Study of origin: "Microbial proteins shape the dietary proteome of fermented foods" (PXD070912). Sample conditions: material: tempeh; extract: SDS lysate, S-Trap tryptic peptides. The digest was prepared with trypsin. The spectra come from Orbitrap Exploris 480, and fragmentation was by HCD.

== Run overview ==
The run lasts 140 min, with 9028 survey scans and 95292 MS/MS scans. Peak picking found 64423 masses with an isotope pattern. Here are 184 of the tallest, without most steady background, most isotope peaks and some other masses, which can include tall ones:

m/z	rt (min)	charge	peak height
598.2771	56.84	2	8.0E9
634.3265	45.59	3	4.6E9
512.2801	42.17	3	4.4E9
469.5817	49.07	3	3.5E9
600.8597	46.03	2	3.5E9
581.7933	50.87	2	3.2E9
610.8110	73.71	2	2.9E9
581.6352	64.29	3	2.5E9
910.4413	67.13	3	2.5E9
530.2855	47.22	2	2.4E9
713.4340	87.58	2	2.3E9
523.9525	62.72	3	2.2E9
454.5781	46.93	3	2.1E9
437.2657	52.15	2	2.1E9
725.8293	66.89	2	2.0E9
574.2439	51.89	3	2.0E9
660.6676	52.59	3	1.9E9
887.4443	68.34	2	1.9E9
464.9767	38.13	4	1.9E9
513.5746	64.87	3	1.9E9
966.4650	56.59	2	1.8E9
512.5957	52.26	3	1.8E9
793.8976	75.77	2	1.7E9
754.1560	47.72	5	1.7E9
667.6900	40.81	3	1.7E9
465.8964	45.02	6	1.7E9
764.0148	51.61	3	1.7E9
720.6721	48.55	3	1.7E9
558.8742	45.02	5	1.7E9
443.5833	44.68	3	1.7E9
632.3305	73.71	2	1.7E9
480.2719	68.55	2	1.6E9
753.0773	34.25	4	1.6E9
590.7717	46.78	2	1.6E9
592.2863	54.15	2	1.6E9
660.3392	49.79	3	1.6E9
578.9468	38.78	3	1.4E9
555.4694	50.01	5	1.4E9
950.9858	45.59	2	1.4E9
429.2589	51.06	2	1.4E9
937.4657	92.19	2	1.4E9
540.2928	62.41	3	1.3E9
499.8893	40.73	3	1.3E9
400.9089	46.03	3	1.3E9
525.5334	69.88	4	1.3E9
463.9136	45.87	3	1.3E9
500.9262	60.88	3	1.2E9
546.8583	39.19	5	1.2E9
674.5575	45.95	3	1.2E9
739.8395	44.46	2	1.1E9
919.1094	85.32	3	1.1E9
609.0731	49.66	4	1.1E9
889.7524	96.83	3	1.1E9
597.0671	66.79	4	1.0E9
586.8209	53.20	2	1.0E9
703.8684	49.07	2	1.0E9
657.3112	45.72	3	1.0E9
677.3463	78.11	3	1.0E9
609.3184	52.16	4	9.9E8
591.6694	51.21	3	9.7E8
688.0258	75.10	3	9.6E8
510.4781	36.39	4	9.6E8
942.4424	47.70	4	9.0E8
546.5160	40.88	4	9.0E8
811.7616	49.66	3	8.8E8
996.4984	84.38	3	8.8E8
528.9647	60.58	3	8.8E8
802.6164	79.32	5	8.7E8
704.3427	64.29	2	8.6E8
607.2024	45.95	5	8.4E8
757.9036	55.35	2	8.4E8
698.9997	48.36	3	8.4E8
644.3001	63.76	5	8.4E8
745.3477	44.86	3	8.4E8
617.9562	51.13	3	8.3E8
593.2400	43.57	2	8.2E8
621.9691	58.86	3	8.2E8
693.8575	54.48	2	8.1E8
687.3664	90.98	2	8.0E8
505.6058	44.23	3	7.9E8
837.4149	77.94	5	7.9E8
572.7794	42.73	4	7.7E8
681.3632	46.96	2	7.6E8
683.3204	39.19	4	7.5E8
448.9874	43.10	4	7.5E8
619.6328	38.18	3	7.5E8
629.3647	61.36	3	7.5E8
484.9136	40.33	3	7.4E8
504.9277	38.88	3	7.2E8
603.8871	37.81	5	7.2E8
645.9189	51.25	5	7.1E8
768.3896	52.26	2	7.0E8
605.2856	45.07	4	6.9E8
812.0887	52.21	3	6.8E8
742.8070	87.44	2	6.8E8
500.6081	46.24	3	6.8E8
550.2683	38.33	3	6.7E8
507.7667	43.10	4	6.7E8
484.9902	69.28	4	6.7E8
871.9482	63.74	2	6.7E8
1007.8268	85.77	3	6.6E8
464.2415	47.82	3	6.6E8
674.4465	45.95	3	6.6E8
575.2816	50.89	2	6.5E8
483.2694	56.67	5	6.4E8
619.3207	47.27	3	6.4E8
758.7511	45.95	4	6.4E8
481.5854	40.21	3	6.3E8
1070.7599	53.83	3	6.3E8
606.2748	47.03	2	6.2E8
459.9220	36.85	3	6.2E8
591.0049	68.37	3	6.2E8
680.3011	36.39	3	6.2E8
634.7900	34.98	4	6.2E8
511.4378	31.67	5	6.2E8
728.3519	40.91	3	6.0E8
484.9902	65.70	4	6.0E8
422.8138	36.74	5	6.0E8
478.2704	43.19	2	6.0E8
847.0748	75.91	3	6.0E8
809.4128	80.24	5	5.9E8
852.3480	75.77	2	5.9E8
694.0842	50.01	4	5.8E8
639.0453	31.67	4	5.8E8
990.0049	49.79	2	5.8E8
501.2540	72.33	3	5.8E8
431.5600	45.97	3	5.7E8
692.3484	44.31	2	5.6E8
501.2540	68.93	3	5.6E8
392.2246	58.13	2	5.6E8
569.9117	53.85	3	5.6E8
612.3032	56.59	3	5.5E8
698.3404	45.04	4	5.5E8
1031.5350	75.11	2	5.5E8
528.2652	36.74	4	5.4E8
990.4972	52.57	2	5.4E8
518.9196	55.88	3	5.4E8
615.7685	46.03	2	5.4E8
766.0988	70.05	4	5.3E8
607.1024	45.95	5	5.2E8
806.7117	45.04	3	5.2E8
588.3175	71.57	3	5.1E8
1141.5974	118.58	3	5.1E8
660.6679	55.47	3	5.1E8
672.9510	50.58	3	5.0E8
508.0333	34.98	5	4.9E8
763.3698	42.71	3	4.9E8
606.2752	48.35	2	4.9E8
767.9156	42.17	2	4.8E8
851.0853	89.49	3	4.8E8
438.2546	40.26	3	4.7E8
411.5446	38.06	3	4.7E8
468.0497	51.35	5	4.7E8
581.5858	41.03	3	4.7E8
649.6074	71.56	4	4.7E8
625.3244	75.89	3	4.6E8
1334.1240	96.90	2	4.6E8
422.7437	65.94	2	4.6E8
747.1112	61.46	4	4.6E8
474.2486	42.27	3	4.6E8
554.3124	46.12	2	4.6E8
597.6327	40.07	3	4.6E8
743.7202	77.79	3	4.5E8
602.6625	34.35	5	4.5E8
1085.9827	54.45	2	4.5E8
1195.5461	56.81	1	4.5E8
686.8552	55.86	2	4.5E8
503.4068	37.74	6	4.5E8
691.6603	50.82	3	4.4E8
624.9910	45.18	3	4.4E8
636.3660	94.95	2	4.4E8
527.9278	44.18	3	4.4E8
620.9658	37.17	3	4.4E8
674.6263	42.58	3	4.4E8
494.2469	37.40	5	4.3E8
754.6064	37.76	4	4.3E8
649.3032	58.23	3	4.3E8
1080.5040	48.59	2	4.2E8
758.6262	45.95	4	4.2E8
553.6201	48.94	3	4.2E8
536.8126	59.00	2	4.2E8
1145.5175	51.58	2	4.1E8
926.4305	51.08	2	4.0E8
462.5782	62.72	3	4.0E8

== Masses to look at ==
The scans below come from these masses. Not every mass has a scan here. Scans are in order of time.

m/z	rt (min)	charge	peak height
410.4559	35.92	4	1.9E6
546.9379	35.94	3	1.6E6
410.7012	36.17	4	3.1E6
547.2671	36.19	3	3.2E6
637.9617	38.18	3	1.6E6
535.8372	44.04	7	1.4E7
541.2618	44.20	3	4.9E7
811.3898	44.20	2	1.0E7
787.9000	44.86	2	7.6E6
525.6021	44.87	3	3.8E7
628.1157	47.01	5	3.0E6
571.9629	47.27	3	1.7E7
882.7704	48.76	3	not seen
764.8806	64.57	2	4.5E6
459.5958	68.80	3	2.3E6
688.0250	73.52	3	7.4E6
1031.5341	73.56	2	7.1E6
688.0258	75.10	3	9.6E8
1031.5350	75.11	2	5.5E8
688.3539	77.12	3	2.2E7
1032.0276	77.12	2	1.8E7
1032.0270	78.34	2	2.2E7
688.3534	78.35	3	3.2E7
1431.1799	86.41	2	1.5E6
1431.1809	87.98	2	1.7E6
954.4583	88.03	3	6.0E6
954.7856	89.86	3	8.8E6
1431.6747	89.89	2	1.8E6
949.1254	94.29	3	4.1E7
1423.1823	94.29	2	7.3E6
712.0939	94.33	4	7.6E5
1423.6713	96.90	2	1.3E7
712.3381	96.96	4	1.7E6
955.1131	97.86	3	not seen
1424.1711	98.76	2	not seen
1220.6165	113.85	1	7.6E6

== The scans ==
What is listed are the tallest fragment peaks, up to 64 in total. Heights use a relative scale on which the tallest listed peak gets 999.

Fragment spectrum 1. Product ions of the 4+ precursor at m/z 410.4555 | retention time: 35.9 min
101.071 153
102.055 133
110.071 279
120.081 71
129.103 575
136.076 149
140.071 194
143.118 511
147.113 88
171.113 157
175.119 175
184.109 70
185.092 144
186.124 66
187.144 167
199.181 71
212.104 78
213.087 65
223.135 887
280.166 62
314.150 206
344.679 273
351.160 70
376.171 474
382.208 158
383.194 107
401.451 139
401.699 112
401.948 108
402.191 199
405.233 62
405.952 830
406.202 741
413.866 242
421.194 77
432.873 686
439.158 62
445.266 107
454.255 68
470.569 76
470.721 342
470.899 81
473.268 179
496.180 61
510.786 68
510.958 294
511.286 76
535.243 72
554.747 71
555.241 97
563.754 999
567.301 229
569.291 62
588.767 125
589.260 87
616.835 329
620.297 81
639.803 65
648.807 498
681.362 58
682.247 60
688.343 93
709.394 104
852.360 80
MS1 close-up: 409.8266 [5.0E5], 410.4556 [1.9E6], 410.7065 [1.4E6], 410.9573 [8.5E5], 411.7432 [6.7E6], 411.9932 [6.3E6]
Explained peaks:
  175.119 y1
  445.266 y3
  223.135 y3^2+
  688.343 y5
  344.679 y5^2+
  402.191 y6^2+
  470.721 y7^2+
  314.150 y7^3+
  535.243 y8^2+
  563.754 y9^2+
  376.171 y9^3+
  620.297 y10^2+
  413.866 y10^3+
  648.807 y11^2+
  432.873 y11^3+
  470.569 y12^3+
  554.747 y9-18^2+
  555.241 y9-17^2+
  639.803 y11-18^2+
  212.104 b2-18
  213.087 b2-17
  382.208 b4-18
  383.194 b4-17
  681.362 b7-18
  588.767 b11-18^2+
  589.260 b11-17^2+
  101.071 a1
  405.952 parent-18^4+
  406.202 parent-17^4+
  143.118 int. LG-28
  171.113 int. LG
  439.158 int. GEHD
  496.180 int. HDQD
  102.055 immonium E
  110.071 immonium H
Peptide matches: {"QTLGLGEHDQDNRR": "confident, 99%"}

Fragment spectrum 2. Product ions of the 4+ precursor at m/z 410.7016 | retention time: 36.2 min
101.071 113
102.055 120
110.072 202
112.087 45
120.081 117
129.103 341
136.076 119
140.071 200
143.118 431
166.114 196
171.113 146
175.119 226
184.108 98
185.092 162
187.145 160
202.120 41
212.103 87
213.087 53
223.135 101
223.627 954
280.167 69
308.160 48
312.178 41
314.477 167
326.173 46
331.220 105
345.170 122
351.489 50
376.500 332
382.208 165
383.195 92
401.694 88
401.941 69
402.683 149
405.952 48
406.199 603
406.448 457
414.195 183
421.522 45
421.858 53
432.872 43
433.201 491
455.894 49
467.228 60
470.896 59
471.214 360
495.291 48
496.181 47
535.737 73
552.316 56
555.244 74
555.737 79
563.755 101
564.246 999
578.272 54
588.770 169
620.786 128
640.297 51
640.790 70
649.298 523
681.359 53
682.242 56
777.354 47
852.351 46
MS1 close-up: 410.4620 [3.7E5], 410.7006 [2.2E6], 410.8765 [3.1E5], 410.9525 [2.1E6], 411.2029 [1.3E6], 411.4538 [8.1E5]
Against scan 1, this peptide measures about 0.98 Da heavier. Recurring here: scan 1's y1. Moved by the same mass, divided by the ion's charge: scan 1's y3^2+ to 223.627, y5^2+ to 345.170, y6^2+ to 402.683, y7^2+ to 471.214, y7^3+ to 314.477.
Explained peaks:
  175.119 y1
  331.220 y2
  166.114 y2^2+
  223.627 y3^2+
  345.170 y5^2+
  402.683 y6^2+
  471.214 y7^2+
  314.477 y7^3+
  535.737 y8^2+
  564.246 y9^2+
  376.500 y9^3+
  620.786 y10^2+
  414.195 y10^3+
  649.298 y11^2+
  433.201 y11^3+
  470.896 y12^3+
  555.244 y9-18^2+
  555.737 y9-17^2+
  640.297 y11-18^2+
  640.790 y11-17^2+
  212.103 b2-18
  213.087 b2-17
  326.173 b3-17
  382.208 b4-18
  383.195 b4-17
  495.291 b5-18
  552.316 b6-18
  681.359 b7-18
  467.228 b9-18^2+
  588.770 b11-18^2+
  101.071 a1
  202.120 a2
  406.199 parent-18^4+
  406.448 parent-17^4+
  143.118 int. LG-28
  171.113 int. LG
  496.181 int. HDQD
  102.055 immonium E
  110.072 immonium H
  112.087 immonium R-17
Peptide matches: {"QTLGLGEHDQDN[+0.9840]RR": "confident, 98%"}

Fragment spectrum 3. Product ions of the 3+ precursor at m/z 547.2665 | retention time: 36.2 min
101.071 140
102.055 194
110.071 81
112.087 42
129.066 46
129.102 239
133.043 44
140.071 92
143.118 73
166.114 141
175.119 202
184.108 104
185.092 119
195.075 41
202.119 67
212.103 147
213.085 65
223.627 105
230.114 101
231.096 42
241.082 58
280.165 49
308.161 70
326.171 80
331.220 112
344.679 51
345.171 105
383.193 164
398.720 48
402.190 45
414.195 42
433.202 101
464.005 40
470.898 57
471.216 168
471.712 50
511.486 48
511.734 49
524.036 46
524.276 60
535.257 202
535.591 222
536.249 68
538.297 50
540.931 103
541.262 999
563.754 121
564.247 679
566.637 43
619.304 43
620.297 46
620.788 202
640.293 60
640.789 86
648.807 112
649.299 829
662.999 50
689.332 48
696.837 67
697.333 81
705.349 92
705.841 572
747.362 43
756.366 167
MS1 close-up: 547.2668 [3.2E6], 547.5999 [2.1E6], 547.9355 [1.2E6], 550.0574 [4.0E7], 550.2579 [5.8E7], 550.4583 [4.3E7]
The same neutral mass as scan 2, in a different charge state and at about the same time. Recurring here: that scan's y3^2+, y5^2+, y7^2+, y9^2+, y10^2+, y11^2+, y11^3+ and y12^3+.
Explained peaks:
  175.119 y1
  331.220 y2
  166.114 y2^2+
  223.627 y3^2+
  689.332 y5
  345.171 y5^2+
  471.216 y7^2+
  564.247 y9^2+
  620.788 y10^2+
  649.299 y11^2+
  433.202 y11^3+
  705.841 y12^2+
  470.898 y12^3+
  756.366 y13^2+
  230.114 b2
  640.293 y11-18^2+
  640.789 y11-17^2+
  696.837 y12-18^2+
  697.333 y12-17^2+
  747.362 y13-18^2+
  212.103 b2-18
  213.085 b2-17
  326.171 b3-17
  383.193 b4-17
  101.071 a1
  202.119 a2
  541.262 parent-18^3+
  102.055 immonium E
  110.071 immonium H
  112.087 immonium R-17
Peptide matches: {"QTLGLGEHDQDN[+0.9840]RR": "confident, 99%"}

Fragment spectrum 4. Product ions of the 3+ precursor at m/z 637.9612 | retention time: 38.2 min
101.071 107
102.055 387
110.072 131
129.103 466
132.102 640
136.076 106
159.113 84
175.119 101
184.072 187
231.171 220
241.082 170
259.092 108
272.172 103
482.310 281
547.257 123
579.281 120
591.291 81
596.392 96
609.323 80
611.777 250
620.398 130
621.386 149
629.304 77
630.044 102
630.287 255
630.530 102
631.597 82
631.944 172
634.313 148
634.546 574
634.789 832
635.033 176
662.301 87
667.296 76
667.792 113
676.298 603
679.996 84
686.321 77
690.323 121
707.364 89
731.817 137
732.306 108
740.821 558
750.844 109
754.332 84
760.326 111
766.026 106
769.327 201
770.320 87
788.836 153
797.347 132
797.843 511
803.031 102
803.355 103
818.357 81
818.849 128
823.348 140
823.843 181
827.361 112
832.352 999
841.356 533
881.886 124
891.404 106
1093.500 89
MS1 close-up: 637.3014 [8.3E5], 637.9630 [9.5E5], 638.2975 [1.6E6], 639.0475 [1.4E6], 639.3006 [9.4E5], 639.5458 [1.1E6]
Explained peaks:
  132.102 y1
  231.171 y2
  690.323 y7
  707.364 b6
  1093.500 b9
  547.257 b9^2+
  611.777 b10^2+
  676.298 b11^2+
  740.821 b12^2+
  769.327 b13^2+
  797.843 b14^2+
  841.356 b15^2+
  667.296 b11-18^2+
  667.792 b11-17^2+
  731.817 b12-18^2+
  732.306 b12-17^2+
  760.326 b13-18^2+
  788.836 b14-18^2+
  832.352 b15-18^2+
  881.886 b16-18^2+
  241.082 int. EE-18
  259.092 int. EE
  101.071 immonium Q
  102.055 immonium E
  110.072 immonium H
Peptide matches: {"KQGQHQQEEEEEGGSVL": "confident, 99%"}

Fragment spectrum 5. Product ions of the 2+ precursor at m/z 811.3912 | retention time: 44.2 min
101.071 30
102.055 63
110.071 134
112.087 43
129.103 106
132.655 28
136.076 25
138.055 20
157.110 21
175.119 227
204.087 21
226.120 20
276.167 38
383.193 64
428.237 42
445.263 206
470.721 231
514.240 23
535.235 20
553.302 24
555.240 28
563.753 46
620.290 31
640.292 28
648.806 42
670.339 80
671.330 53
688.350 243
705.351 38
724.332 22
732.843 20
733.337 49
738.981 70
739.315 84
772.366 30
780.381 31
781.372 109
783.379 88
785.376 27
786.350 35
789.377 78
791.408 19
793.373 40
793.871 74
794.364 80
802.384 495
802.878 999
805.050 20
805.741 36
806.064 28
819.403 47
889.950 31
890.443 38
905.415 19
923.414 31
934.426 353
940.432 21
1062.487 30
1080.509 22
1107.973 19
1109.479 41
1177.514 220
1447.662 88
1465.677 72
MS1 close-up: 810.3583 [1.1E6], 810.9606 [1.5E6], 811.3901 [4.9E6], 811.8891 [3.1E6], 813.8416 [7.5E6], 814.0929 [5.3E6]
Compared with scan 1, the neutral mass is about 17.03 Da lighter. The peaks in common include scan 1's y1, y3, y5, y7^2+, y9^2+, y10^2+ and y11^2+.
Explained peaks:
  175.119 y1
  445.263 y3
  688.350 y5
  940.432 y7
  470.721 y7^2+
  563.753 y9^2+
  620.290 y10^2+
  648.806 y11^2+
  705.351 y12^2+
  383.193 b4
  553.302 b6
  819.403 b8
  934.426 b9
  1062.487 b10
  1177.514 b11
  1447.662 b13
  724.332 b13^2+
  157.110 y1-18
  428.237 y3-17
  670.339 y5-18
  786.350 y6-17
  923.414 y7-17
  1109.479 y9-17
  555.240 y9-17^2+
  640.292 y11-17^2+
  791.408 a8
  802.384 parent-18^2+
  802.878 parent-17^2+
  514.240 int. QDNR
  101.071 immonium Q
  102.055 immonium E
  110.071 immonium H
  112.087 immonium R-17
Peptide matches: {"[-17.0265]-QTLGLGEHDQDNRR": "confident, 99%"}

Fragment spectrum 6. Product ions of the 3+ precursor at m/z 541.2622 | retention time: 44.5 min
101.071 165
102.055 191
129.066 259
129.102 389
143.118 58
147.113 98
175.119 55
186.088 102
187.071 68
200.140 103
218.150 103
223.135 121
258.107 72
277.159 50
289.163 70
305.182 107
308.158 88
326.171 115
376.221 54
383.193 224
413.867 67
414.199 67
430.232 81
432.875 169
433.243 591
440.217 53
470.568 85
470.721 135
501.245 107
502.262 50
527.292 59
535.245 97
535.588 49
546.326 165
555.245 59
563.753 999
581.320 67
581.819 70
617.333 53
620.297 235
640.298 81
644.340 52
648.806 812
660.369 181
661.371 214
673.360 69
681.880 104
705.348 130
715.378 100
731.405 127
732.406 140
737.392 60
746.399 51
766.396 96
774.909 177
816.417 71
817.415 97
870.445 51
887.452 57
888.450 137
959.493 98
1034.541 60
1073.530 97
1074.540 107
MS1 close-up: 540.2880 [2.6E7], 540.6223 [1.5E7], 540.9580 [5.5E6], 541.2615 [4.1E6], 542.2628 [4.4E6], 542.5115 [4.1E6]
The same neutral mass as scan 5, at another charge and at about the same time. Recurring here: that scan's b4, y1, y7^2+, y9^2+, y10^2+, y11^2+ and y12^2+.
Explained peaks:
  175.119 y1
  223.135 y3^2+
  470.721 y7^2+
  535.245 y8^2+
  563.753 y9^2+
  620.297 y10^2+
  648.806 y11^2+
  432.875 y11^3+
  705.348 y12^2+
  470.568 y12^3+
  326.171 b3
  383.193 b4
  555.245 y9-17^2+
  640.298 y11-17^2+
  308.158 b3-18
  535.588 parent-17^3+
  101.071 immonium Q
  102.055 immonium E
Peptide matches: {"[-17.0265]-QTLGLGEHDQDNRR": "confident, 99%"}
Apparently also in the isolation window: AGESIKETAANIGASAK (3+), giving b2 129.066, y1 147.113, y2 218.150, b3 258.107, y3 305.182, y4 376.221, y5 433.243, y6 546.326, y7 660.369, y8 731.405, b9 887.452

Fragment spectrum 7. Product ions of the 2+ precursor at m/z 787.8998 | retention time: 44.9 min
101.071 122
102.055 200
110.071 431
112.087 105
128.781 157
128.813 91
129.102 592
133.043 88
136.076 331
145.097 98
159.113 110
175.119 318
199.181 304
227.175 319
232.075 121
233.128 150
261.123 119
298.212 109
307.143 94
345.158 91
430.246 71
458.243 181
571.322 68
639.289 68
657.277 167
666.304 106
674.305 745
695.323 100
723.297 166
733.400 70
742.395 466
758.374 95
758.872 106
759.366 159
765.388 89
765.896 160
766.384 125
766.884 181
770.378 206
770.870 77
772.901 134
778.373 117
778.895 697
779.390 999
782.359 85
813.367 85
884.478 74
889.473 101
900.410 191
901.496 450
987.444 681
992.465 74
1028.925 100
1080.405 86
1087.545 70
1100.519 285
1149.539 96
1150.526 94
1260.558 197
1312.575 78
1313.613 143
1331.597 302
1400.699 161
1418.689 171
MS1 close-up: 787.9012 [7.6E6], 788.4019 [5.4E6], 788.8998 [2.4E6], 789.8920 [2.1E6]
Explained peaks:
  175.119 y1
  674.305 y6
  639.289 y11^2+
  227.175 b2
  298.212 b3
  458.243 b4
  571.322 b5
  901.496 b8
  657.277 y6-17
  900.410 y8-17
  987.444 y9-17
  1100.519 y10-17
  1260.558 y11-17
  1331.597 y12-17
  666.304 y12-17^2+
  199.181 a2
  430.246 a4
  778.895 parent-18^2+
  779.390 parent-17^2+
  232.075 int. AC[+57.0215]
  345.158 int. LAC[+57.0215]
  101.071 immonium Q
  112.087 immonium R-17
  133.043 immonium C(cam)
Peptide matches: {"LLAC[+57.0215]ISSRPGQC[+57.0215]GR": "fairly confident, 90%"}

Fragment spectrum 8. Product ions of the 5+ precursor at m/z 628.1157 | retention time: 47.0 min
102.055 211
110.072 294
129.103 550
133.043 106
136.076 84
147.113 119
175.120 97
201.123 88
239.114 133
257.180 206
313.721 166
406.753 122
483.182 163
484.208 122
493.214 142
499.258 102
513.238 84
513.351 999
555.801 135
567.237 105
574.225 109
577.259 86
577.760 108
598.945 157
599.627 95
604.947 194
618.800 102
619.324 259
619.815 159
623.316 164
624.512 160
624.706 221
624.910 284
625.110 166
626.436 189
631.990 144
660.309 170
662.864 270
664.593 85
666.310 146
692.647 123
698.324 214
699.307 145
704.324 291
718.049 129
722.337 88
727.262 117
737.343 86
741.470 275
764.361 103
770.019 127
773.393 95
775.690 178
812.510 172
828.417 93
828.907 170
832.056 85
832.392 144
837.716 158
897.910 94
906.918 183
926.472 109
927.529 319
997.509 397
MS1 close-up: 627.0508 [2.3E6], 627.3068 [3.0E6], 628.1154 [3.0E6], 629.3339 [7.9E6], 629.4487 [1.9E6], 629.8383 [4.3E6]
Explained peaks:
  147.113 y1
  513.351 y4
  257.180 y4^2+
  626.436 y5
  313.721 y5^2+
  741.470 y6
  406.753 y7^2+
  927.529 y8
  662.864 y12^2+
  718.049 y20^3+
  239.114 b2
  483.182 b4
  493.214 b9^2+
  577.259 b11^2+
  906.918 b17^2+
  604.947 b17^3+
  666.310 b19^3+
  704.324 b20^3+
  737.343 b21^3+
  775.690 b22^3+
  837.716 b24^3+
  129.103 y1-18
  484.208 b9-18^2+
  897.910 b17-18^2+
  624.512 parent-18^5+
  624.706 parent-17^5+
  102.055 immonium E
  110.072 immonium H
  577.760 b11^2+ isotope
  624.910 parent-17^5+ isotope
  625.110 parent-17^5+ 2nd isotope
Peptide matches: {"HTEDGKSETPAVKSDETPSNVDADIPLRK": "fairly confident, 90%"}

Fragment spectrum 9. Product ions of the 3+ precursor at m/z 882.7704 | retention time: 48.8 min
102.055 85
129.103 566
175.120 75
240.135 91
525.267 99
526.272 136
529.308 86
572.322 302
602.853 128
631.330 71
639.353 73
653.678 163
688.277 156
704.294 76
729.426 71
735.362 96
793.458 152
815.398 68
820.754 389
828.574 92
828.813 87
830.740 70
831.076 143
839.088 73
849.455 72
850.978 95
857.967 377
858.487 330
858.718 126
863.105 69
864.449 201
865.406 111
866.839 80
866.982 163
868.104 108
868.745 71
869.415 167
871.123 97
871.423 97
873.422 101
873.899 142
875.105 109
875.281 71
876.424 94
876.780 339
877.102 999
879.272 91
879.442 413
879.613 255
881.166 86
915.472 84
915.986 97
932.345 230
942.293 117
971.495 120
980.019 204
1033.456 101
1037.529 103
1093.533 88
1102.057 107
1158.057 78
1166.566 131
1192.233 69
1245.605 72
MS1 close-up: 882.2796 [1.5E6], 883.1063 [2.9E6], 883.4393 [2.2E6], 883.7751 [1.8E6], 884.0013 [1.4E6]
Explained peaks:
  175.120 y1
  602.853 y10^2+
  729.426 y12^2+
  793.458 y13^2+
  857.967 y14^2+
  980.019 y16^2+
  1037.529 y17^2+
  1102.057 y18^2+
  1166.566 y19^2+
  820.754 y20^3+
  688.277 b6
  932.345 b8
  849.455 y14-17^2+
  971.495 y16-17^2+
  1093.533 y18-17^2+
  1158.057 y19-17^2+
  876.780 parent-18^3+
  877.102 parent-17^3+
  102.055 immonium E
Peptide matches: {"GEKEEDEDEQPRPIPFPRPQPR": "fairly confident, 90%"}

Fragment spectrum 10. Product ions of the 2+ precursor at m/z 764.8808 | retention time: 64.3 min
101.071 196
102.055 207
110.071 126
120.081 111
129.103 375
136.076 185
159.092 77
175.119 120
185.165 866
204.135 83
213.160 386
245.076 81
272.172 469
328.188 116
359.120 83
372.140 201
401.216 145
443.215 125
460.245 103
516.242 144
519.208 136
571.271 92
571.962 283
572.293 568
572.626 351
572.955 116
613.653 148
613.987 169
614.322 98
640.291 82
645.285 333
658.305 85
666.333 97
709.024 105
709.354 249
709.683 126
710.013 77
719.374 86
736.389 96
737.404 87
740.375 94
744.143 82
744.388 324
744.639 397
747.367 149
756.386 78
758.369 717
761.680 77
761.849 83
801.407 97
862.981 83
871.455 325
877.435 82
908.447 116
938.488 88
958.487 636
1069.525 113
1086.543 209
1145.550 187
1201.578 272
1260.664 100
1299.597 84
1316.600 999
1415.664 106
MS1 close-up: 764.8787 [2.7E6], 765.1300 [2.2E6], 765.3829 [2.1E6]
Explained peaks:
  175.119 y1
  272.172 y2
  401.216 y3
  516.242 y4
  645.285 y5
  758.369 y6
  871.455 y7
  958.487 y8
  1086.543 y9
  1201.578 y10
  1316.600 y11
  1415.664 y12
  213.160 b2
  328.188 b3
  443.215 b4
  571.271 b5
  658.305 b6
  1069.525 y9-17
  640.291 b6-18
  185.165 a2
  245.076 int. ED
  359.120 int. DDQ
  101.071 immonium Q
  102.055 immonium E
Peptide matches: {"IVDDQSILEDEPR": "confident, 99%"}

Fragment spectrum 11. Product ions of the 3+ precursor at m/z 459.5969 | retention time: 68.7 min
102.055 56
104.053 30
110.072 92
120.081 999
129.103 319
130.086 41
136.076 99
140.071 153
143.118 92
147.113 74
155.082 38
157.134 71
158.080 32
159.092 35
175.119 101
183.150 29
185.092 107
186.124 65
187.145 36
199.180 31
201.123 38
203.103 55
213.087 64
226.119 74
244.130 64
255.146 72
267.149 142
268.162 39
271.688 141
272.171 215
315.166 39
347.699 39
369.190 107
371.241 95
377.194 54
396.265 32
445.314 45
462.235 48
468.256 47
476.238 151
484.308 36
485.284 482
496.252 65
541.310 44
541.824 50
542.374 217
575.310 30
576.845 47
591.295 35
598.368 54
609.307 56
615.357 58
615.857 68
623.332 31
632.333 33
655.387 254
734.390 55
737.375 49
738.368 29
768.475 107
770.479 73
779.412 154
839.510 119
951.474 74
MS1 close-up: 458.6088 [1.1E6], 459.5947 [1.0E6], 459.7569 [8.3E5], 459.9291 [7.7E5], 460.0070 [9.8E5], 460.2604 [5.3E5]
Explained peaks:
  175.119 y1
  272.171 y2
  371.241 y3
  186.124 y3^2+
  485.284 y4
  598.368 y5
  655.387 y6
  768.475 y7
  839.510 y8
  484.308 y9^2+
  541.824 y10^2+
  615.357 y11^2+
  609.307 b5
  779.412 b7
  255.146 y2-17
  468.256 y4-17
  591.295 b5-18
  267.149 a2
  244.130 int. DK
  315.166 int. DKA
  462.235 int. FDKA
  120.081 immonium F
  615.857 y11^2+ isotope
Peptide matches: {"FFDKAIGINVPR": "confident, 99%"}

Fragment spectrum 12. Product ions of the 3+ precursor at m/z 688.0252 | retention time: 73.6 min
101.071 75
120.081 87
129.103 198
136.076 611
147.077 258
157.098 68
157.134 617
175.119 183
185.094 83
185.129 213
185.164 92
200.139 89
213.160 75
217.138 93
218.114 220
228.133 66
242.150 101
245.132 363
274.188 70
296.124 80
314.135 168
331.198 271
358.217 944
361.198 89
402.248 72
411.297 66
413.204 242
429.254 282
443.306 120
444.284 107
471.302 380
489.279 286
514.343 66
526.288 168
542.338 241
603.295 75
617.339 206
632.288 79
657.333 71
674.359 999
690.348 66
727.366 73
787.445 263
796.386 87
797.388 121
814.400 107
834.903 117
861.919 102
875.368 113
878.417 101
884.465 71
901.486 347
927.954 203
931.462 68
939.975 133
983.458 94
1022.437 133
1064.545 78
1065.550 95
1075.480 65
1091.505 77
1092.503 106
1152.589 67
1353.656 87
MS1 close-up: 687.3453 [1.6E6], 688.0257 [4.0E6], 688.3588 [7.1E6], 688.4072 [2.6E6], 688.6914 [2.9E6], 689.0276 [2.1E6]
Explained peaks:
  175.119 y1
  274.188 y2
  402.248 y3
  489.279 y4
  617.339 y5
  674.359 y6
  787.445 y7
  901.486 y8
  1064.545 y9
  185.129 b2
  657.333 y6-17
  884.465 y8-17
  157.134 a2
  296.124 int. PSE-18
  314.135 int. PSE
  413.204 int. PSEV
  526.288 int. PSEVL
  101.071 immonium Q
  136.076 immonium Y
  1065.550 y9 isotope
Peptide matches: {"AIPSEVLSNSYNLGQSQVR": "confident, 99%"}

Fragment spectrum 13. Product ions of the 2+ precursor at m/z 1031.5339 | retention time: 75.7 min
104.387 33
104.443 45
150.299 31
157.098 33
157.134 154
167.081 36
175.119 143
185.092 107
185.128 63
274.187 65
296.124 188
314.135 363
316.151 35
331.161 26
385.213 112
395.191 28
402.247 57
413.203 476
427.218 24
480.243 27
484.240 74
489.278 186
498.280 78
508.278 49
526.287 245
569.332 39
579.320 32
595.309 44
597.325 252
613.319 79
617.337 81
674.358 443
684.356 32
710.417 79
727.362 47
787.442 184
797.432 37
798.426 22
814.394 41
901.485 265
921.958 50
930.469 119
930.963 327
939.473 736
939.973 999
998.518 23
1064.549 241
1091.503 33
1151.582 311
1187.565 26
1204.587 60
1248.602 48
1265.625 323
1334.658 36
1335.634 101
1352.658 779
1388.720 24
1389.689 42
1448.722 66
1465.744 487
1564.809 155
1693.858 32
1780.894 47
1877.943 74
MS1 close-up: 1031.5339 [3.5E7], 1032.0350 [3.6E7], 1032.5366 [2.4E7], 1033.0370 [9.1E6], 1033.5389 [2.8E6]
The same neutral mass as scan 12, in a different charge state, but 2 min later. Shared peaks include scan 12's y2, y3, y4, y5, y6, y7, y8 and y9.
Explained peaks:
  175.119 y1
  274.187 y2
  402.247 y3
  489.278 y4
  617.337 y5
  674.358 y6
  787.442 y7
  901.485 y8
  1064.549 y9
  1151.582 y10
  1265.625 y11
  1352.658 y12
  1465.744 y13
  1564.809 y14
  1693.858 y15
  1780.894 y16
  1877.943 y17
  939.473 y17^2+
  185.128 b2
  597.325 b6
  998.518 b10
  1388.720 b13
  1248.602 y11-17
  1334.658 y12-18
  1335.634 y12-17
  1448.722 y13-17
  930.469 y17-18^2+
  930.963 y17-17^2+
  480.243 b5-18
  579.320 b6-18
  157.134 a2
  569.332 a6
  157.098 int. PS-28
  167.081 int. PS-18
  185.092 int. PS
  296.124 int. PSE-18
  314.135 int. PSE
  316.151 int. SEV
  413.203 int. PSEV
  427.218 int. IPSE
  526.287 int. PSEVL
  613.319 int. PSEVLS
  939.973 y17^2+ isotope
Peptide matches: {"AIPSEVLSNSYNLGQSQVR": "confident, 99%"}

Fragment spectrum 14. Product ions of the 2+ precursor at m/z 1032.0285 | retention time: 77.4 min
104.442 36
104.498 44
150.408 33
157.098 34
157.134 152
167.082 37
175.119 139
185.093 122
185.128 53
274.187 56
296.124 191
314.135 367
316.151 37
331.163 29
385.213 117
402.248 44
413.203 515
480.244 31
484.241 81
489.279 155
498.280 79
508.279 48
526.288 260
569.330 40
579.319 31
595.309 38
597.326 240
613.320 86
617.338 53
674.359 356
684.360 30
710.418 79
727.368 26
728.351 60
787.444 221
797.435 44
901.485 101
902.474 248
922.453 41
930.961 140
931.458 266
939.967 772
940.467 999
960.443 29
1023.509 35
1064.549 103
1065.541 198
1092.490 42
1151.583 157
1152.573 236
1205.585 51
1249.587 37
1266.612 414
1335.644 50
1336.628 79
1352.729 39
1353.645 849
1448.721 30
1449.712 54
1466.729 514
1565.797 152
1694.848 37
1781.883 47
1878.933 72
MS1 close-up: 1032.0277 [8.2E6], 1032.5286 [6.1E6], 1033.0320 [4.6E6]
Relative to scan 12, the neutral mass is about 0.99 Da heavier. Shared peaks include scan 12's b2, y1, y2, y3, y4, y5, y6 and y7. Shifted by that mass: scan 12's y8 to 902.474, y9 to 1065.541.
Explained peaks:
  175.119 y1
  274.187 y2
  402.248 y3
  489.279 y4
  617.338 y5
  674.359 y6
  787.444 y7
  902.474 y8
  1065.541 y9
  1152.573 y10
  1266.612 y11
  1353.645 y12
  1466.729 y13
  1565.797 y14
  1694.848 y15
  1781.883 y16
  1878.933 y17
  939.967 y17^2+
  185.128 b2
  597.326 b6
  710.418 b7
  797.435 b8
  1249.587 y11-17
  1335.644 y12-18
  1336.628 y12-17
  1448.721 y13-18
  1449.712 y13-17
  930.961 y17-18^2+
  931.458 y17-17^2+
  480.244 b5-18
  579.319 b6-18
  157.134 a2
  569.330 a6
  1023.509 parent-17^2+
  157.098 int. PS-28
  167.082 int. PS-18
  185.093 int. PS
  296.124 int. PSE-18
  314.135 int. PSE
  316.151 int. SEV
  413.203 int. PSEV
  526.288 int. PSEVL
  613.320 int. PSEVLS
  940.467 y17^2+ isotope
Peptide matches: {"AIPSEVLSNSYN[+0.9840]LGQSQVR": "fairly confident, 90%", "AIPSEVLSN[+0.9840]SYNLGQSQVR": "doubtful, 10%"}
The doubt is over which residue is modified.

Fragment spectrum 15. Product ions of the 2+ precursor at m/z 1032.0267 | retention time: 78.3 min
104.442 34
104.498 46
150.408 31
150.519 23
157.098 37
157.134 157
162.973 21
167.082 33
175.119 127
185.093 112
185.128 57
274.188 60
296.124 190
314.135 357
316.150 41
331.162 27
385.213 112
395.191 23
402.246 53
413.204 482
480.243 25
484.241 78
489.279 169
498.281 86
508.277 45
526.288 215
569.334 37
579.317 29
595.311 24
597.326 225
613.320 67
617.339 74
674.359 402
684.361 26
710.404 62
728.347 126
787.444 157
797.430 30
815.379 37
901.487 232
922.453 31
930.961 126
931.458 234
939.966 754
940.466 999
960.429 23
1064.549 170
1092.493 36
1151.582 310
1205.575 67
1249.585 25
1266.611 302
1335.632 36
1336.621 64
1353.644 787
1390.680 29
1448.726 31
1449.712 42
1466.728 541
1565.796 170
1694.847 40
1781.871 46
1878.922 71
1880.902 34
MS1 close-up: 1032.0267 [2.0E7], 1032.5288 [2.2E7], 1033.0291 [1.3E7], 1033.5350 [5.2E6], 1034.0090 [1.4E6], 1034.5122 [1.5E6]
Same precursor as scan 14. A modification may sit on another residue here, which would move the fragments between the two sites. Shared peaks include that scan's y11, y12, y13, y14, y15, y16, y17 and y17^2+.
Explained peaks:
  175.119 y1
  274.188 y2
  402.246 y3
  489.279 y4
  617.339 y5
  674.359 y6
  787.444 y7
  901.487 y8
  1064.549 y9
  1151.582 y10
  1266.611 y11
  1353.644 y12
  1466.728 y13
  1565.796 y14
  1694.847 y15
  1781.871 y16
  1878.922 y17
  939.966 y17^2+
  185.128 b2
  597.326 b6
  710.404 b7
  1249.585 y11-17
  1335.632 y12-18
  1336.621 y12-17
  1448.726 y13-18
  1449.712 y13-17
  930.961 y17-18^2+
  931.458 y17-17^2+
  480.243 b5-18
  579.317 b6-18
  157.134 a2
  569.334 a6
  157.098 int. PS-28
  167.082 int. PS-18
  185.093 int. PS
  296.124 int. PSE-18
  314.135 int. PSE
  316.150 int. SEV
  413.204 int. PSEV
  526.288 int. PSEVL
  613.320 int. PSEVLS
  940.466 y17^2+ isotope
Peptide matches: {"AIPSEVLSN[+0.9840]SYNLGQSQVR": "confident, 99%"}

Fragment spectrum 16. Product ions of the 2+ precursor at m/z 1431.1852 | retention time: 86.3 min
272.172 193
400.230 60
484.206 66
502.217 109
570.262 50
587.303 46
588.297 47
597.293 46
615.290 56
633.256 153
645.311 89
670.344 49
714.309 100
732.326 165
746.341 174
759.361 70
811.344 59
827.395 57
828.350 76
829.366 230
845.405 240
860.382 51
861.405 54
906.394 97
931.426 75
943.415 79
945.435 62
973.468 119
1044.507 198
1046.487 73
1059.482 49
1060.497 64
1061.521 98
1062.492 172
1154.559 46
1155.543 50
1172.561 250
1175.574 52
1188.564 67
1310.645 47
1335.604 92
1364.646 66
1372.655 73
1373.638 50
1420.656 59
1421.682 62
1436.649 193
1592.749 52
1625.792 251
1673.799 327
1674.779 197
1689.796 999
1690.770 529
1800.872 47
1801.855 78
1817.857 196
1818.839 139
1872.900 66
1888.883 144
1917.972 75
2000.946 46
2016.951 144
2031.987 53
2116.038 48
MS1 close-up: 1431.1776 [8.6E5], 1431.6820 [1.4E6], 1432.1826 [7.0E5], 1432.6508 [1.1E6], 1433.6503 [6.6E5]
Explained peaks:
  272.172 y2
  400.230 y3
  588.297 y5
  645.311 y6
  759.361 y7
  906.394 y8
  1062.492 y10
  1175.574 y11
  1335.604 y12
  1436.649 y13
  1592.749 y15
  1689.796 y16
  1817.857 y17
  1888.883 y18
  2016.951 y19
  2116.038 y20
  502.217 b5
  615.290 b6
  746.341 b7
  845.405 b8
  973.468 b9
  1044.507 b10
  1172.561 b11
  1372.655 y13-64
  1625.792 y16-64
  484.206 b5-18
  597.293 b6-18
  827.395 b8-18
  1154.559 b11-18
  1155.543 b11-17
  587.303 a6
Peptide matches: {"ISGEDLMVQAQPGVTC[+57.0215]LGVM[+15.9949]NGGMQPR": "confident, 99%"}

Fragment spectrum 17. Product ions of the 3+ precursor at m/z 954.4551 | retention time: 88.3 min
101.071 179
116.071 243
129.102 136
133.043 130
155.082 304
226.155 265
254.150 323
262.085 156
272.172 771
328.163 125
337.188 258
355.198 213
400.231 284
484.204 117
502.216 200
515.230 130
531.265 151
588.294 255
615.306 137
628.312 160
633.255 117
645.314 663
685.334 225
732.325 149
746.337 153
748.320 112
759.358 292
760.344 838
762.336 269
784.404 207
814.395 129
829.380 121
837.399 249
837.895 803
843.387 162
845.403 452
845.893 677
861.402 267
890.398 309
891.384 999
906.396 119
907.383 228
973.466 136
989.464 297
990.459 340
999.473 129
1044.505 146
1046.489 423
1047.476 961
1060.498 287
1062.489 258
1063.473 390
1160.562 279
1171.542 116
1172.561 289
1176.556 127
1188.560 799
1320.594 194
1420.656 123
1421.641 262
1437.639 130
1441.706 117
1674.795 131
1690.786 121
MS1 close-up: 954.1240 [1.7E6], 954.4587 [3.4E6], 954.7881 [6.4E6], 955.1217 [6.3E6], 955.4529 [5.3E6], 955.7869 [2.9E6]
Same neutral mass as scan 16, at another charge, but 2 min later. A modification may sit on another residue here, which would move the fragments between the two sites. Shared peaks include scan 16's b5, y2, y3, y5, y6 and y7.
Explained peaks:
  272.172 y2
  400.231 y3
  588.294 y5
  645.314 y6
  759.358 y7
  890.398 y8
  1046.489 y10
  1420.656 y13
  837.399 y16^2+
  502.216 b5
  615.306 b6
  762.336 b7
  861.402 b8
  989.464 b9
  1060.498 b10
  1188.560 b11
  1441.706 b14
  515.230 y10-17^2+
  484.204 b5-18
  843.387 b8-18
  1171.542 b11-17
  1160.562 a11
  254.150 int. PGV
  328.163 int. QAQ
  355.198 int. PGVT
  628.312 int. PGVTC[+57.0215]L
  101.071 immonium Q
  133.043 immonium C(cam)
  990.459 b9 isotope
Peptide matches: {"ISGEDLM[+15.9949]VQAQPGVTC[+57.0215]LGVMNGGMQPR": "confident, 99%"}

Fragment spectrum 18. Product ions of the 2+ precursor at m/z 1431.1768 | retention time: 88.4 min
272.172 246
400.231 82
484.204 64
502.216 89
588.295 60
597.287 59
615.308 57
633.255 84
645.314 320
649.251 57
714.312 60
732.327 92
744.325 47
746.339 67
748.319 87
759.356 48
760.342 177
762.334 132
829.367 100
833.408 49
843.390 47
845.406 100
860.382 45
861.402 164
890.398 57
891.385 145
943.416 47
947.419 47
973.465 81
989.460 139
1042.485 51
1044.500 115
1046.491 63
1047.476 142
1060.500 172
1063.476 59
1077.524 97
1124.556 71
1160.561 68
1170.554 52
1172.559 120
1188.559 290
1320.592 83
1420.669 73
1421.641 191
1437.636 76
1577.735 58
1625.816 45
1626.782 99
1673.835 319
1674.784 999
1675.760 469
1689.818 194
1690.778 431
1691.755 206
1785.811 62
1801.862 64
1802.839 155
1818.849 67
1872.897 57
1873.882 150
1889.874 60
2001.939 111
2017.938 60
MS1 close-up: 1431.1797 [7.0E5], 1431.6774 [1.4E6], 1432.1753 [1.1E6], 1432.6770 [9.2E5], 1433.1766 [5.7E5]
The same neutral mass as scan 17, in a different charge state and at about the same time. Shared peaks include scan 17's b11, y2, y3, y5, y6, y7, y8 and y10.
Explained peaks:
  272.172 y2
  400.231 y3
  588.295 y5
  645.314 y6
  759.356 y7
  890.398 y8
  1046.491 y10
  1801.862 y17
  502.216 b5
  615.308 b6
  762.334 b7
  861.402 b8
  989.460 b9
  1060.500 b10
  1188.559 b11
  1872.897 b18
  484.204 b5-18
  597.287 b6-18
  744.325 b7-18
  843.390 b8-18
  1042.485 b10-18
  1124.556 b11-64
  1170.554 b11-18
  833.408 a8
  1160.561 a11
Peptide matches: {"ISGEDLM[+15.9949]VQAQPGVTC[+57.0215]LGVMNGGMQPR": "confident, 99%"}

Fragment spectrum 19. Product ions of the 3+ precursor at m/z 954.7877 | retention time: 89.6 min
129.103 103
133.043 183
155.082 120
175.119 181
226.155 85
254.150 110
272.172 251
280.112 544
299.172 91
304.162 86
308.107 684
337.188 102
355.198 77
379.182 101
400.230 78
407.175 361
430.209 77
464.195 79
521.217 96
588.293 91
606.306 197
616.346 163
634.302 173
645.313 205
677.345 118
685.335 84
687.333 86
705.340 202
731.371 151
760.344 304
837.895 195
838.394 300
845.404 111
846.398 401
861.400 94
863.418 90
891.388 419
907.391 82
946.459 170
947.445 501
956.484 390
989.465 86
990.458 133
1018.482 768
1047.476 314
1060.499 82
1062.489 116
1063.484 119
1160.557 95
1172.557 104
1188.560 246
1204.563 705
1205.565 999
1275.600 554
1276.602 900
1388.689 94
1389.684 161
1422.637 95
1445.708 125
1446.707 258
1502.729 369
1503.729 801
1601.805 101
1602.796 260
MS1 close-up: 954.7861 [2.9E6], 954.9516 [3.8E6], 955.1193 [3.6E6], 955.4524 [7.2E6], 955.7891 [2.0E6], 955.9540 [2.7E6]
Against scan 16, the neutral mass is about 0.99 Da heavier. Shared peaks include scan 16's y2, y3, y5 and y6. Shifted by that mass: that scan's y7 to 760.344.
Explained peaks:
  175.119 y1
  272.172 y2
  400.230 y3
  588.293 y5
  645.313 y6
  760.344 y7
  891.388 y8
  990.458 y9
  1047.476 y10
  1160.557 y11
  837.895 y16^2+
  861.400 b8
  989.465 b9
  1060.499 b10
  1188.560 b11
  1172.557 y22-17^2+
  133.043 immonium C(cam)
  838.394 y16^2+ isotope
Peptide matches: {"ISGEDLM[+15.9949]VQAQPGVTC[+57.0215]LGVMN[+0.9840]GGMQPR": "confident, 99%"}

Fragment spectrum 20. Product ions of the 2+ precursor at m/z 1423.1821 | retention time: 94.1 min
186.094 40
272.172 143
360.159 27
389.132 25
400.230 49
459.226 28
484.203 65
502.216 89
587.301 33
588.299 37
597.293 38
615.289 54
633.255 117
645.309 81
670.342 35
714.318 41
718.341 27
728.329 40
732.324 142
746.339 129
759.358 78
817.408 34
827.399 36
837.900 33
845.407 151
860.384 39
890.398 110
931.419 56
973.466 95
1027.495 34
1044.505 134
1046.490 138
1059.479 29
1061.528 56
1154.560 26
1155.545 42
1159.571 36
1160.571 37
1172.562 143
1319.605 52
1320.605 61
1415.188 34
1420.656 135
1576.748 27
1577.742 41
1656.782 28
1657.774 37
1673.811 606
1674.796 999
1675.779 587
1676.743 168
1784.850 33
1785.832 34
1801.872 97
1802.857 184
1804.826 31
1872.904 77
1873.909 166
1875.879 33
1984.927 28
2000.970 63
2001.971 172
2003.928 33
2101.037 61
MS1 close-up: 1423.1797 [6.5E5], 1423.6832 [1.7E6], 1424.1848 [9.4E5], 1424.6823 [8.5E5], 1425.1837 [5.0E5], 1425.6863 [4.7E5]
Compared with scan 18, the neutral mass is about 15.99 Da lighter. The peaks in common include that scan's y2, y3, y5, y6, y7, y8, y10 and y17. Moved by the same mass: scan 18's b7 to 746.339, b8 to 845.407, b9 to 973.466, b10 to 1044.505, b11 to 1172.562.
Explained peaks:
  272.172 y2
  400.230 y3
  588.299 y5
  645.309 y6
  759.358 y7
  890.398 y8
  1046.490 y10
  1159.571 y11
  1319.605 y12
  1420.656 y13
  1576.748 y15
  1673.811 y16
  1801.872 y17
  1872.904 y18
  2000.970 y19
  502.216 b5
  746.339 b7
  845.407 b8
  973.466 b9
  1044.505 b10
  1172.562 b11
  1656.782 y16-17
  484.203 b5-18
  597.293 b6-18
  728.329 b7-18
  827.399 b8-18
  1154.560 b11-18
  1155.545 b11-17
  718.341 a7
  360.159 int. DLM
  389.132 int. SGED
  459.226 int. DLMV
  1160.571 y11 isotope
  1320.605 y12 isotope
  1577.742 y15 isotope
  1657.774 y16-17 isotope
  1873.909 y18 isotope
Peptide matches: {"ISGEDLMVQAQPGVTC[+57.0215]LGVMNGGMQPR": "confident, 99%"}

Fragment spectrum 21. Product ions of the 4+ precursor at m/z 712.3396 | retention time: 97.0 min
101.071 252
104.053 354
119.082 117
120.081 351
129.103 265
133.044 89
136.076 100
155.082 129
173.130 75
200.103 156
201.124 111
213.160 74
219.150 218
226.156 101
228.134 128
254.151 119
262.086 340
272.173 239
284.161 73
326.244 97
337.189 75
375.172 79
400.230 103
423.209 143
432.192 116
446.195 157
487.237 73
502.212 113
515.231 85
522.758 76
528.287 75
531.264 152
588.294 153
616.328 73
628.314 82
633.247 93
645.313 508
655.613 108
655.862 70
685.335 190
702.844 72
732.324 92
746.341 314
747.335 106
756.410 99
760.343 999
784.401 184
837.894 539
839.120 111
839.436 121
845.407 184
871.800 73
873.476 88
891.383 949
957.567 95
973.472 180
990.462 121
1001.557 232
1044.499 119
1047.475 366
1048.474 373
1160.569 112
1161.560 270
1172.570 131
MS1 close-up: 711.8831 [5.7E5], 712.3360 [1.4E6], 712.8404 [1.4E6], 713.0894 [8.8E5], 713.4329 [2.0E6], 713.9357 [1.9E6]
Relative to scan 20, this peptide measures about 0.98 Da heavier. The peaks in common include scan 20's b8, b9, b10, b11, y2, y3, y5 and y6. Moved by the same mass: scan 20's y7 to 760.343, y8 to 891.383, y10 to 1047.475, y11 to 1160.569.
Explained peaks:
  272.173 y2
  400.230 y3
  531.264 y4
  588.294 y5
  645.313 y6
  760.343 y7
  891.383 y8
  446.195 y8^2+
  990.462 y9
  1047.475 y10
  1160.569 y11
  837.894 y16^2+
  201.124 b2
  502.212 b5
  746.341 b7
  845.407 b8
  973.472 b9
  1044.499 b10
  1172.570 b11
  173.130 a2
  155.082 int. PG
  200.103 int. QA
  228.134 int. VQ
  254.151 int. PGV
  262.086 int. TC[+57.0215]
  375.172 int. TC[+57.0215]L
  432.192 int. TC[+57.0215]LG
  515.231 int. PGVTC[+57.0215]
  628.314 int. PGVTC[+57.0215]L
  101.071 immonium Q
  104.053 immonium M
  133.044 immonium C(cam)
  1048.474 y10 isotope
Peptide matches: {"ISGEDLMVQAQPGVTC[+57.0215]LGVMN[+0.9840]GGMQPR": "confident, 99%"}

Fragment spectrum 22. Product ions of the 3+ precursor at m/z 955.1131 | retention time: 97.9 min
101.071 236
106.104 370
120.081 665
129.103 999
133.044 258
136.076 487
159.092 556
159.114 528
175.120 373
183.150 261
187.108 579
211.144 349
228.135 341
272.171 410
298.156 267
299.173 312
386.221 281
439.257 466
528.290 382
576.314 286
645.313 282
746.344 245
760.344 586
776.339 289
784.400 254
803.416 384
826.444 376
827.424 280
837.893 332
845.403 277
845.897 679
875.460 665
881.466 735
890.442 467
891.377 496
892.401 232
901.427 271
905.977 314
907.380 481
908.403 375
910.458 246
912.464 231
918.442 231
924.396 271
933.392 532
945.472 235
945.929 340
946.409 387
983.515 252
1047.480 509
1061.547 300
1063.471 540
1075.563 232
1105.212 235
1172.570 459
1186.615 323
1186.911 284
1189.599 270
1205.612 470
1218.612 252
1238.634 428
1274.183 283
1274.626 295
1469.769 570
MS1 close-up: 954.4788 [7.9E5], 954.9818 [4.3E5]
Explained peaks:
  175.120 y1
  272.171 y2
  645.313 y6
  760.344 y7
  907.380 y8
  1063.471 y10
  845.897 y16^2+
  746.344 b7
  845.403 b8
  1172.570 b11
  101.071 immonium Q
  133.044 immonium C(cam)
Peptide matches: {"ISGEDLMVQAQPGVTC[+57.0215]LGVM[+15.9949]N[+0.9840]GGMQPR with an M+1 precursor": "leaning, 80%", "none of these": "doubtful, 20%"}

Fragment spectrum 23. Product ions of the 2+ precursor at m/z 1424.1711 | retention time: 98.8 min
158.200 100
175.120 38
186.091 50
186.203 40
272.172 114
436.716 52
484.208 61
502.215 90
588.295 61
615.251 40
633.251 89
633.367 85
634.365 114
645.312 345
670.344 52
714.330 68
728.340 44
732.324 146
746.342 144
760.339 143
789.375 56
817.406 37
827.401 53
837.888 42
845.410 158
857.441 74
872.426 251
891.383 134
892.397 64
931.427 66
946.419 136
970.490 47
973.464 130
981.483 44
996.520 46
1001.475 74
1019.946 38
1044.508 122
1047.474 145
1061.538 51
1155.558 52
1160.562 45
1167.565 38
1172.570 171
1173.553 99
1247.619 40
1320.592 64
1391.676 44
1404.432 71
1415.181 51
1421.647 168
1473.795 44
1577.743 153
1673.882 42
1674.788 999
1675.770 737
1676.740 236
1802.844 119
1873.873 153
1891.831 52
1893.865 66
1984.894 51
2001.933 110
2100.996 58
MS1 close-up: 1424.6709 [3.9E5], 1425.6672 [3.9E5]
Explained peaks:
  175.120 y1
  272.172 y2
  588.295 y5
  645.312 y6
  760.339 y7
  891.383 y8
  1047.474 y10
  1160.562 y11
  1320.592 y12
  1421.647 y13
  1577.743 y15
  789.375 y15^2+
  1674.788 y16
  837.888 y16^2+
  1802.844 y17
  1873.873 y18
  2001.933 y19
  1001.475 y19^2+
  2100.996 y20
  502.215 b5
  746.342 b7
  845.410 b8
  973.464 b9
  1044.508 b10
  1172.570 b11
  1984.894 y19-17
  484.208 b5-18
  728.340 b7-18
  827.401 b8-18
  1155.558 b11-17
  1415.181 parent-17^2+
Peptide matches: {"ISGEDLMVQAQPGVTC[+57.0215]LGVMN[+0.9840]GGMQPR with an M+1 precursor": "fairly confident, 90%"}

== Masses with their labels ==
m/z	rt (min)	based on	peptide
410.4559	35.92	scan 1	QTLGLGEHDQDNRR
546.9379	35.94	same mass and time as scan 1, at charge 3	QTLGLGEHDQDNRR
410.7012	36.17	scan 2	QTLGLGEHDQDN[+0.9840]RR
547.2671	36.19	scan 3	QTLGLGEHDQDN[+0.9840]RR
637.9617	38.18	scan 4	KQGQHQQEEEEEGGSVL
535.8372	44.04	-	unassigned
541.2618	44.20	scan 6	[-17.0265]-QTLGLGEHDQDNRR
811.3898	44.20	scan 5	[-17.0265]-QTLGLGEHDQDNRR
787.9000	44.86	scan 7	LLAC[+57.0215]ISSRPGQC[+57.0215]GR
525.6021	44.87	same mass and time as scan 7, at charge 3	LLAC[+57.0215]ISSRPGQC[+57.0215]GR
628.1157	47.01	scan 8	HTEDGKSETPAVKSDETPSNVDADIPLRK
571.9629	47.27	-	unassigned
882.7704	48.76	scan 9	GEKEEDEDEQPRPIPFPRPQPR
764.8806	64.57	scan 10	IVDDQSILEDEPR
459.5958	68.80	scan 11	FFDKAIGINVPR
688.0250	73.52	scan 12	AIPSEVLSNSYNLGQSQVR
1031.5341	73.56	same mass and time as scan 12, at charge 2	AIPSEVLSNSYNLGQSQVR
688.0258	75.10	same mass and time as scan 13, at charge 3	AIPSEVLSNSYNLGQSQVR
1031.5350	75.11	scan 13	AIPSEVLSNSYNLGQSQVR
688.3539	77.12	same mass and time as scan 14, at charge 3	AIPSEVLSNSYN[+0.9840]LGQSQVR (site uncertain)
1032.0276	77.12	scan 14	AIPSEVLSNSYN[+0.9840]LGQSQVR (site uncertain)
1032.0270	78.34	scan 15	AIPSEVLSN[+0.9840]SYNLGQSQVR
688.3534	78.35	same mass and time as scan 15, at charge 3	AIPSEVLSN[+0.9840]SYNLGQSQVR
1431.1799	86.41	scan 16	ISGEDLMVQAQPGVTC[+57.0215]LGVM[+15.9949]NGGMQPR
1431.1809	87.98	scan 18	ISGEDLM[+15.9949]VQAQPGVTC[+57.0215]LGVMNGGMQPR
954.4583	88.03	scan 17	ISGEDLM[+15.9949]VQAQPGVTC[+57.0215]LGVMNGGMQPR
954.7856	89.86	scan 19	ISGEDLM[+15.9949]VQAQPGVTC[+57.0215]LGVMN[+0.9840]GGMQPR
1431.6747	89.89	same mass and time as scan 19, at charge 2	ISGEDLM[+15.9949]VQAQPGVTC[+57.0215]LGVMN[+0.9840]GGMQPR
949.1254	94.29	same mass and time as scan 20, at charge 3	ISGEDLMVQAQPGVTC[+57.0215]LGVMNGGMQPR
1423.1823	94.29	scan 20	ISGEDLMVQAQPGVTC[+57.0215]LGVMNGGMQPR
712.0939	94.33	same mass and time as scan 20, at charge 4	ISGEDLMVQAQPGVTC[+57.0215]LGVMNGGMQPR
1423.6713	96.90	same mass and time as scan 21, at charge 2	ISGEDLMVQAQPGVTC[+57.0215]LGVMN[+0.9840]GGMQPR
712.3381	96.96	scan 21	ISGEDLMVQAQPGVTC[+57.0215]LGVMN[+0.9840]GGMQPR
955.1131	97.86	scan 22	ISGEDLMVQAQPGVTC[+57.0215]LGVM[+15.9949]N[+0.9840]GGMQPR with an M+1 precursor (uncertain)
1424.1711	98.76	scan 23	ISGEDLMVQAQPGVTC[+57.0215]LGVMN[+0.9840]GGMQPR with an M+1 precursor
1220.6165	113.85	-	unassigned